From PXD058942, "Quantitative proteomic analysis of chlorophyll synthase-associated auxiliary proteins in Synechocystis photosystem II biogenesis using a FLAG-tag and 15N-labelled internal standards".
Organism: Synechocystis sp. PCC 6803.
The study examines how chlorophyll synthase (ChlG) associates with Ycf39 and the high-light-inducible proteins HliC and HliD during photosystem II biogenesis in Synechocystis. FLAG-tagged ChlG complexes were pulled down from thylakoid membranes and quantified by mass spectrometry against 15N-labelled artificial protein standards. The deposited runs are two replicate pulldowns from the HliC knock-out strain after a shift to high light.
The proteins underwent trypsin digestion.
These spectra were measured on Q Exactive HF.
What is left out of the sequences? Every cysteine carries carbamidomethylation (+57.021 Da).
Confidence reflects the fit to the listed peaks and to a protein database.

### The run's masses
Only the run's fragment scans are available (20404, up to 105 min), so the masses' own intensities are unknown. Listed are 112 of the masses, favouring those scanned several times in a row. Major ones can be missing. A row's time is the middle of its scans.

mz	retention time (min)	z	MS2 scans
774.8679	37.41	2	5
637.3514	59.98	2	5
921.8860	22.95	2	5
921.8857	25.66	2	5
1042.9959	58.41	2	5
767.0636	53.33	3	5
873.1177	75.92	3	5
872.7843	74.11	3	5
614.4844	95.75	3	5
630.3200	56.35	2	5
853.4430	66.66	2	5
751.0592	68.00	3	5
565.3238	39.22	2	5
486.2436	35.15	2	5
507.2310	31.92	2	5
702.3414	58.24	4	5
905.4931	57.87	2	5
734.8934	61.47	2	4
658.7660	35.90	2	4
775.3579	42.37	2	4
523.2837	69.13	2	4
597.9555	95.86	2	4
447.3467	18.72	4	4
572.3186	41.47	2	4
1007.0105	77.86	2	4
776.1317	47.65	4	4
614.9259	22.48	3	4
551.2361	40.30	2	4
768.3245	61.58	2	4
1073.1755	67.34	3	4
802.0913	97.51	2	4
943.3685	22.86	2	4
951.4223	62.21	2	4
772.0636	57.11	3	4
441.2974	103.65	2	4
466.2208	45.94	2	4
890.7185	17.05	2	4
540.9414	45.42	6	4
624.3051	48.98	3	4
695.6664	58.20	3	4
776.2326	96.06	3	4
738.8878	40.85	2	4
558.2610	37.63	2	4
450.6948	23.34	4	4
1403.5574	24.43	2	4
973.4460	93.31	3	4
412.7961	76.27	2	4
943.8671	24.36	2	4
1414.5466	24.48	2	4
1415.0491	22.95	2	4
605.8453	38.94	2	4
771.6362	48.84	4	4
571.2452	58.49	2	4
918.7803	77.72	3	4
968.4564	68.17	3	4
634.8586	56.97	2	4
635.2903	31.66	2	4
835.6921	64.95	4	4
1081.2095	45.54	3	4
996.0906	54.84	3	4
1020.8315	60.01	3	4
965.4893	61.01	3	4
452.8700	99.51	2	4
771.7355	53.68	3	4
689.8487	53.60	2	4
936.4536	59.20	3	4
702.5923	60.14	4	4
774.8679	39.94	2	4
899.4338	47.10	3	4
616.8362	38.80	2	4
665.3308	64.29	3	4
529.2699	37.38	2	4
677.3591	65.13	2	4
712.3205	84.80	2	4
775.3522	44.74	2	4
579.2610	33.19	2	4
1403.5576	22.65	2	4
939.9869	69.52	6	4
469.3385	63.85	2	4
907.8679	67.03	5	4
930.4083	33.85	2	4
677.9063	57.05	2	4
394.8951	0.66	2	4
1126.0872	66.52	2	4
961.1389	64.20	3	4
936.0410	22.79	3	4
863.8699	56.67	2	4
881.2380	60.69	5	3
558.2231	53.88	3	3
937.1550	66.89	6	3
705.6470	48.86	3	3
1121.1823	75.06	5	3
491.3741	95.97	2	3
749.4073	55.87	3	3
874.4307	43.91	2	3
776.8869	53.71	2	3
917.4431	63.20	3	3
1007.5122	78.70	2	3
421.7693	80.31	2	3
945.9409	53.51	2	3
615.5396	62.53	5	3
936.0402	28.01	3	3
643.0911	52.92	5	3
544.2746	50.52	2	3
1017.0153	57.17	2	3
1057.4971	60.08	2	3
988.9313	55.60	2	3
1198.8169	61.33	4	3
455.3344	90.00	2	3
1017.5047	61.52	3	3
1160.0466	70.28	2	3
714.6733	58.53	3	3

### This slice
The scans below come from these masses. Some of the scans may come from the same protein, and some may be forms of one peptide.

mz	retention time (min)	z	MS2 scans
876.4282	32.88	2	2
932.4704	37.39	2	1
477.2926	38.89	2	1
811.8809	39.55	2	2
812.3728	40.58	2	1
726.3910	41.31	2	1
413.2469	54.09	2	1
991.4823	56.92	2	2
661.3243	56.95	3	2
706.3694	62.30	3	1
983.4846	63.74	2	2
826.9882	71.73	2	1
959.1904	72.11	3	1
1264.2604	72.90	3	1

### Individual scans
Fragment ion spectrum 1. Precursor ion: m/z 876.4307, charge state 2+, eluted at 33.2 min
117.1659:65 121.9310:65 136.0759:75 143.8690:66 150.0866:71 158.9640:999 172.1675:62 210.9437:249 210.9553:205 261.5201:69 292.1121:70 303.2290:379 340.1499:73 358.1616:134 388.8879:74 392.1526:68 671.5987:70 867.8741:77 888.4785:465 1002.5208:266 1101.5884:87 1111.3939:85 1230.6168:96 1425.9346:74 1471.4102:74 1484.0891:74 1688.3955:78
Suggested sequence: ELDYEVNPTQTEGKK picked at isotope +1
Confidence in the match: 0.90
Alternatives: n/a
Protein: Photosystem II assembly factor Ycf39 (ycf39, P74429)
Ion assignments:
| m/z | ion |
|---|---|
| 888.4785 | y8 |
| 1002.5208 | y9 |
| 358.1616 | b3 |
| 1101.5884 | y10 |
| 136.0759 | Y immonium |
| 340.1499 | b3-H2O |

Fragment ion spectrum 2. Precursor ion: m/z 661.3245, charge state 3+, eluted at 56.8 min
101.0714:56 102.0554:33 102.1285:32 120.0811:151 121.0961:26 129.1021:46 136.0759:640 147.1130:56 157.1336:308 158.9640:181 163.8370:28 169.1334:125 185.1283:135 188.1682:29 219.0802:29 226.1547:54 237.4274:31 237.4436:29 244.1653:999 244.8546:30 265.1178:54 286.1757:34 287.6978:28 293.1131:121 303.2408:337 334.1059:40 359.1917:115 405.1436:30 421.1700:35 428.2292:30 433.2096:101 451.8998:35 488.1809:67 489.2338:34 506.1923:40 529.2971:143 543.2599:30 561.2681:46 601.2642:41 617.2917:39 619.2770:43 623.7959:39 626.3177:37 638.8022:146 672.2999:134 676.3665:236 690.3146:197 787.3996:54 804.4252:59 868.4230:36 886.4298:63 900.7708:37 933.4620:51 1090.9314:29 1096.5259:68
Suggested sequence: ALTADM[+15.9949]APVYEQFGLDPK
Confidence in the match: 0.99
Alternatives: n/a
Protein: Photosystem II assembly factor Ycf39 (ycf39, P74429)
Ion assignments:
| m/z | ion |
|---|---|
| 244.1653 | y2 |
| 136.0759 | Y immonium |
| 157.1336 | a2 |
| 676.3665 | y6 |
| 690.3146 | b7 |
| 120.0811 | F immonium |
| 529.2971 | y5 |
| 185.1283 | b2 |
| 672.2999 | b7-H2O |
| 293.1131 | internal-YE |
| 359.1917 | y3 |
| 433.2096 | internal-FGLD |
| 1096.5259 | y9 |
| 886.4298 | b9 |
| 804.4252 | y7 |
| 101.0714 | Q immonium |
| 147.1130 | y1 |
| 265.1178 | internal-YE-CO |
| 787.3996 | y7-NH3 |
| 226.1547 | y2-H2O |
| 933.4620 | y8 |
| 129.1021 | y1-H2O |
| 619.2770 | b6 |
| 601.2642 | b6-H2O |
| 334.1059 | internal-ADM[+15.9949] |
| 617.2917 | internal-PVYEQ |
| 626.3177 | b7-CH4SO |
| 868.4230 | b9-H2O |
| 421.1700 | internal-YEQ |
| 286.1757 | b3 |
| 489.2338 | internal-PVYE |
| 102.0554 | E immonium |
| 405.1436 | internal-ADM[+15.9949]A |
| 219.0802 | internal-M[+15.9949]A |

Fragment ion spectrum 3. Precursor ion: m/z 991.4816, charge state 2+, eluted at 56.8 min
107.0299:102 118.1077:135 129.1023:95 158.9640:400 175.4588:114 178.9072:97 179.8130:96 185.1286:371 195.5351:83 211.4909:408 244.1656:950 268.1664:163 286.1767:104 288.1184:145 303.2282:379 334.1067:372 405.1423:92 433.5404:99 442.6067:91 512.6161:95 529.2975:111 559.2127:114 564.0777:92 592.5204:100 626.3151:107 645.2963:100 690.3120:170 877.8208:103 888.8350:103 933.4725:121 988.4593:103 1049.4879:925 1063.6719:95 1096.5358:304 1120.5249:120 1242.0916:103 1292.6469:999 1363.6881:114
Same neutral mass as scan 2, in a different charge state and at about the same time. Recurring here: scan 2's b2, b3, b7, y2, y5, y8 and y9.
Suggested sequence: ALTADM[+15.9949]APVYEQFGLDPK
Confidence in the match: 0.90
Alternatives: n/a
Protein: Photosystem II assembly factor Ycf39 (ycf39, P74429)
Ion assignments:
| m/z | ion |
|---|---|
| 1292.6469 | y11 |
| 244.1656 | y2 |
| 1049.4879 | b10 |
| 334.1067 | internal-ADM[+15.9949] |
| 185.1286 | b2 |
| 1096.5358 | y9 |
| 690.3120 | b7 |
| 268.1664 | b3-H2O |
| 288.1184 | internal-TAD |
| 933.4725 | y8 |
| 1363.6881 | y12 |
| 529.2975 | y5 |
| 626.3151 | b7-CH4SO |
| 286.1767 | b3 |
| 129.1023 | y1-H2O |
| 405.1423 | internal-ADM[+15.9949]A |

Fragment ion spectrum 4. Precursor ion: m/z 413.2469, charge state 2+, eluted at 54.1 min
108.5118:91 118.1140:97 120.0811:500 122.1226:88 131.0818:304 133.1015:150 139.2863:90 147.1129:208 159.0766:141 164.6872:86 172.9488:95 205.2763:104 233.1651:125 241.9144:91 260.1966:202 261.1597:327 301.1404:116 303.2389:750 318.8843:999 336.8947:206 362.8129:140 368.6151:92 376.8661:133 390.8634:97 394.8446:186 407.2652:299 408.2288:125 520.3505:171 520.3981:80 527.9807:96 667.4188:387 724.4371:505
Suggested sequence: TGFLFIK
Confidence in the match: 0.99
Alternatives: n/a
Protein: Membrane protein insertase YidC (yidC, P74155)
Ion assignments:
| m/z | ion |
|---|---|
| 724.4371 | y6 |
| 120.0811 | F immonium |
| 667.4188 | y5 |
| 131.0818 | a2 |
| 407.2652 | y3 |
| 147.1129 | y1 |
| 260.1966 | y2 |
| 520.3505 | y4 |
| 159.0766 | b2 |
| 408.2288 | internal-FLF |

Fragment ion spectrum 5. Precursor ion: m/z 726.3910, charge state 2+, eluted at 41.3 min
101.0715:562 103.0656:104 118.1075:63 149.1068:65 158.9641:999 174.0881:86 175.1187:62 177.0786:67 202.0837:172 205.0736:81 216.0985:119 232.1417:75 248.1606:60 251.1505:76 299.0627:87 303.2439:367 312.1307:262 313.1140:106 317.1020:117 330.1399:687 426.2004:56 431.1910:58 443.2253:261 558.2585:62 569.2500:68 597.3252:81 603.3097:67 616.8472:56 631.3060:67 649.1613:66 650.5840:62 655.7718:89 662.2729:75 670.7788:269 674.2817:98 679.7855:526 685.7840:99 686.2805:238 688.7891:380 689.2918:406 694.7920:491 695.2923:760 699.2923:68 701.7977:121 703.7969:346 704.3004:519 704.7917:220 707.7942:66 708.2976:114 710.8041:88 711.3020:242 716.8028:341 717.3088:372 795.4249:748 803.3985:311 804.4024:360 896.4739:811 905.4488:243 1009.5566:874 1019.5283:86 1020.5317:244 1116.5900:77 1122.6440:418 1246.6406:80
Suggested sequence: NSQILTPTYSVTK
Confidence in the match: 0.99
Alternatives: n/a
Protein: Membrane protein insertase YidC (yidC, P74155)
Ion assignments:
| m/z | ion |
|---|---|
| 1009.5566 | y9 |
| 896.4739 | y8 |
| 795.4249 | y7 |
| 330.1399 | b3 |
| 101.0715 | Q immonium |
| 1122.6440 | y10 |
| 312.1307 | b3-H2O |
| 443.2253 | b4 |
| 202.0837 | b2 |
| 313.1140 | b3-NH3 |
| 174.0881 | a2 |
| 597.3252 | y5 |
| 248.1606 | y2 |
| 616.8472 | y11-H2O^2+ |
| 426.2004 | b4-NH3 |

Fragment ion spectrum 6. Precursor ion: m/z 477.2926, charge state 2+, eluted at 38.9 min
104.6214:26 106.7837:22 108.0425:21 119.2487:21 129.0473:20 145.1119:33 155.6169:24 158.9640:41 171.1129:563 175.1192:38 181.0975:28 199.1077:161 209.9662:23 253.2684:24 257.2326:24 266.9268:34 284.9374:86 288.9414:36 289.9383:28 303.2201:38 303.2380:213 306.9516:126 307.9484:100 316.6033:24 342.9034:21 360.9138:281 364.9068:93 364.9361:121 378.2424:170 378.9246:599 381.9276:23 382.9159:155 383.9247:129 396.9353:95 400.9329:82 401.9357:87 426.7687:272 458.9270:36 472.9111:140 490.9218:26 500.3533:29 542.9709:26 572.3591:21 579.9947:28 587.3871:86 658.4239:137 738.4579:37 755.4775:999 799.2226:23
Suggested sequence: TPPASVLIR
Confidence in the match: 0.99
Alternatives: n/a
Protein: Large ribosomal subunit protein uL11 (rplK, P36237)
Ion assignments:
| m/z | ion |
|---|---|
| 755.4775 | y7 |
| 171.1129 | a2 |
| 426.7687 | y8^2+ |
| 378.2424 | y7^2+ |
| 199.1077 | b2 |
| 658.4239 | y6 |
| 587.3871 | y5 |
| 175.1192 | y1 |
| 738.4579 | y7-NH3 |
| 500.3533 | y4 |
| 181.0975 | b2-H2O |

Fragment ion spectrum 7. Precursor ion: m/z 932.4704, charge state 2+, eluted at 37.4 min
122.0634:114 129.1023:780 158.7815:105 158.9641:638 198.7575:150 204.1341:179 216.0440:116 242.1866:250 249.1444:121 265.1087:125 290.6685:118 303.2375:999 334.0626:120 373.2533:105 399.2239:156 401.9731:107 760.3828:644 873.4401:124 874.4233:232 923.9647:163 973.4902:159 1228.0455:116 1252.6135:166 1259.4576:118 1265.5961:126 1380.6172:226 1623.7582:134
Suggested sequence: LKELDYEVNPTQTEGK
Confidence in the match: 0.90
Alternatives: n/a
Protein: Photosystem II assembly factor Ycf39 (ycf39, P74429)
Ion assignments:
| m/z | ion |
|---|---|
| 129.1023 | y1-H2O |
| 760.3828 | y7 |
| 242.1866 | b2 |
| 874.4233 | y8 |
| 1380.6172 | y12 |
| 204.1341 | y2 |
| 923.9647 | parent-NH3^2+ |
| 973.4902 | y9 |
| 1265.5961 | y11 |
| 873.4401 | b7-H2O |

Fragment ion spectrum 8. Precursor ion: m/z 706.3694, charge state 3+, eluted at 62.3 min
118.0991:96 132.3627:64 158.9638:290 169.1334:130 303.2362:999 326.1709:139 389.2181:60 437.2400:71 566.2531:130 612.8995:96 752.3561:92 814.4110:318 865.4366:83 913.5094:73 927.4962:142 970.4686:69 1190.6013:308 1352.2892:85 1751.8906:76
Suggested sequence: TADKPGMIIPVEISVFEDR
Confidence in the match: 0.90
Alternatives: n/a
Protein: Large ribosomal subunit protein uL11 (rplK, P36237)
Ion assignments:
| m/z | ion |
|---|---|
| 814.4110 | b8 |
| 1190.6013 | y10 |
| 927.4962 | b9 |
| 326.1709 | internal-PVE |
| 566.2531 | y4 |
| 752.3561 | y6 |
| 865.4366 | y7 |

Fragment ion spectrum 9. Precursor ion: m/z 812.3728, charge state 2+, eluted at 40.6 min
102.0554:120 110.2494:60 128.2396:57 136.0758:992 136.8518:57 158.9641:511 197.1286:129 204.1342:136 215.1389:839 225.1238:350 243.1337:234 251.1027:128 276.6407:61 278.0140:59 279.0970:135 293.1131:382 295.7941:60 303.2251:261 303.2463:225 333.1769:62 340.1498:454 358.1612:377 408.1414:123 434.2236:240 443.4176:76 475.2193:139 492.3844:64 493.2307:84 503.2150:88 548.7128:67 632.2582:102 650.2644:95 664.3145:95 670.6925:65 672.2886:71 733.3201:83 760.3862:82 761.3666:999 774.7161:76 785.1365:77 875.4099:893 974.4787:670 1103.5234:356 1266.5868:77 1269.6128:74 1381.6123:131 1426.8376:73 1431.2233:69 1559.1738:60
Suggested sequence: ELDYEVNPTQ[+0.9840]TEGK
Confidence in the match: 0.95
Alternatives: n/a
Protein: Photosystem II assembly factor Ycf39 (ycf39, P74429)
Ion assignments:
| m/z | ion |
|---|---|
| 761.3666 | y7 |
| 136.0758 | Y immonium |
| 875.4099 | y8 |
| 215.1389 | a2 |
| 974.4787 | y9 |
| 340.1498 | b3-H2O |
| 293.1131 | internal-YE |
| 358.1612 | b3 |
| 1103.5234 | y10 |
| 225.1238 | b2-H2O |
| 434.2236 | y4 |
| 243.1337 | b2 |
| 204.1342 | y2 |
| 279.0970 | internal-DY |
| 1381.6123 | y12 |
| 251.1027 | internal-DY-CO |
| 408.1414 | internal-DYE |
| 102.0554 | a1 |
| 632.2582 | b5-H2O |
| 664.3145 | y6 |
| 650.2644 | b5 |
| 503.2150 | b4-H2O |
| 1266.5868 | y11 |
| 333.1769 | y3 |

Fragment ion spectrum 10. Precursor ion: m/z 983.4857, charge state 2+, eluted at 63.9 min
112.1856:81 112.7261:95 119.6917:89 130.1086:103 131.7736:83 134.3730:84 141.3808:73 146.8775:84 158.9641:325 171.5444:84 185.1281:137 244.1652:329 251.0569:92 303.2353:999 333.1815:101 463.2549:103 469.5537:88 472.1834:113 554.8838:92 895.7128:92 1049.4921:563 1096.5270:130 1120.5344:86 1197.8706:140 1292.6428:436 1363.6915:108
Against scan 3, the neutral mass is about 15.99 Da lighter. Shared peaks include scan 3's b2, y2, y9, y11 and y12.
Suggested sequence: ALTADMAPVYEQFGLDPK
Confidence in the match: 0.90
Alternatives: n/a
Protein: Photosystem II assembly factor Ycf39 (ycf39, P74429)
Ion assignments:
| m/z | ion |
|---|---|
| 1292.6428 | y11 |
| 244.1652 | y2 |
| 185.1281 | b2 |
| 1096.5270 | y9 |
| 1363.6915 | y12 |

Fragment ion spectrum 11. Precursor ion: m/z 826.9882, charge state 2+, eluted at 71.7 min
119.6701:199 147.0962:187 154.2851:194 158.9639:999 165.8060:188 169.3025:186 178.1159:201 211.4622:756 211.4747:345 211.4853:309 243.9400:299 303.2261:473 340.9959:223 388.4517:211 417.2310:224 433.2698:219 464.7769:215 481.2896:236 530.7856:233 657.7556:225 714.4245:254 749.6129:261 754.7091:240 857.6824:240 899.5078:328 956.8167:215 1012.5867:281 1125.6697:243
Suggested sequence: ELITALIANGAAGLVAR
Confidence in the match: 0.90
Alternatives: n/a
Protein: Slr1275 protein (slr1275, P74187)
Ion assignments:
| m/z | ion |
|---|---|
| 899.5078 | y10 |
| 1012.5867 | y11 |
| 714.4245 | y8 |
| 1125.6697 | y12 |

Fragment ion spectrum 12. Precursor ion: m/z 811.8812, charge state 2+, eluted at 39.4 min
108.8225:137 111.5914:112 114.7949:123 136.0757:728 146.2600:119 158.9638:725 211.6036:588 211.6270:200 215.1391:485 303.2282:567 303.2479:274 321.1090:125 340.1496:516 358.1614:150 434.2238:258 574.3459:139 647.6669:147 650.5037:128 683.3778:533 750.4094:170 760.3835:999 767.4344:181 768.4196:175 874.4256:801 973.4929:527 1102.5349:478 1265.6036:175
Relative to scan 9, the neutral mass is about 0.98 Da lighter. Shared peaks include that scan's b3 and y4. Moved by the same mass: scan 9's y7 to 760.3835, y8 to 874.4256, y9 to 973.4929, y10 to 1102.5349, y11 to 1265.6036.
Suggested sequence: ELDYEVNPTQTEGK
Confidence in the match: 0.90
Alternatives: n/a
Protein: Photosystem II assembly factor Ycf39 (ycf39, P74429)
Ion assignments:
| m/z | ion |
|---|---|
| 760.3835 | y7 |
| 874.4256 | y8 |
| 136.0757 | Y immonium |
| 973.4929 | y9 |
| 340.1496 | b3-H2O |
| 215.1391 | a2 |
| 1102.5349 | y10 |
| 434.2238 | y4 |
| 1265.6036 | y11 |
| 358.1614 | b3 |

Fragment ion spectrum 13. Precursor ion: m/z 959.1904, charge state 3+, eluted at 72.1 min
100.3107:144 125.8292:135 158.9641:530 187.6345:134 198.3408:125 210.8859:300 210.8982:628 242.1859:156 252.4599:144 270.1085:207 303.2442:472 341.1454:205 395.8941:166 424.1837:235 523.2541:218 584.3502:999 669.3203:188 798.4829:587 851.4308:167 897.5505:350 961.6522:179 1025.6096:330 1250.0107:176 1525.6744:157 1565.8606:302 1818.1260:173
Suggested sequence: ISVNPDGTIEALVPGDATVQVTIPGIAAR picked at isotope +1
Confidence in the match: 0.60
Alternatives: none of these (0.40)
Protein: Membrane protein insertase YidC (yidC, P74155), if the peptide is right
Ion assignments:
| m/z | ion |
|---|---|
| 584.3502 | y6 |
| 798.4829 | y8 |
| 897.5505 | y9 |
| 1025.6096 | y10 |
| 1565.8606 | y16 |
| 270.1085 | internal-PDG |
| 341.1454 | internal-PGDA |

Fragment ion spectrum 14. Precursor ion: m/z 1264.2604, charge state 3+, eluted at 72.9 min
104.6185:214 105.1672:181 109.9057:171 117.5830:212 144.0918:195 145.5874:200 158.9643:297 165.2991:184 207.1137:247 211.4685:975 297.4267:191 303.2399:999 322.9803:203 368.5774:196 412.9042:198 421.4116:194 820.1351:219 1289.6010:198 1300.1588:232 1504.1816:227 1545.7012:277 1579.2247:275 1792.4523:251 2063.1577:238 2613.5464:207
Suggested sequence: no peptide assigned

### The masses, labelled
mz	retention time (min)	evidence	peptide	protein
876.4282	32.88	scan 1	ELDYEVNPTQTEGKK picked at isotope +1	ycf39
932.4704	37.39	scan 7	LKELDYEVNPTQTEGK	ycf39
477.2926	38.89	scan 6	TPPASVLIR	rplK
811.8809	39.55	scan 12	ELDYEVNPTQTEGK	ycf39
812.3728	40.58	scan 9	ELDYEVNPTQ[+0.9840]TEGK	ycf39
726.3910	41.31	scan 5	NSQILTPTYSVTK	yidC
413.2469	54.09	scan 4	TGFLFIK	yidC
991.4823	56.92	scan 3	ALTADM[+15.9949]APVYEQFGLDPK	ycf39
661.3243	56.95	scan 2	ALTADM[+15.9949]APVYEQFGLDPK	ycf39
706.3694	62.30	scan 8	TADKPGMIIPVEISVFEDR	rplK
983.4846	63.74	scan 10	ALTADMAPVYEQFGLDPK	ycf39
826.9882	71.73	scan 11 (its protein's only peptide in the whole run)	ELITALIANGAAGLVAR	Slr1275 protein (P74187) (rests on one peptide)
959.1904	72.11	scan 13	ISVNPDGTIEALVPGDATVQVTIPGIAAR picked at isotope +1 (uncertain)	yidC, if the peptide is right
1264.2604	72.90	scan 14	unlabelled	-

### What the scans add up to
- Scans 1, 2, 3, 7, 9, 10 and 12: 4 peptides of Photosystem II assembly factor Ycf39 (ycf39, P74429). These scans cover residues 266-283 and 303-319 of its 326 residues.
- Scans 4 and 5: 2 peptides of Membrane protein insertase YidC (yidC, P74155). These scans cover residues 199-211 and 245-251 of its 384 residues. Scan 13 may belong here too.
- Scans 6 and 8: 2 peptides of Large ribosomal subunit protein uL11 (rplK, P36237). These scans cover residues 46-64 and 72-80 of its 141 residues.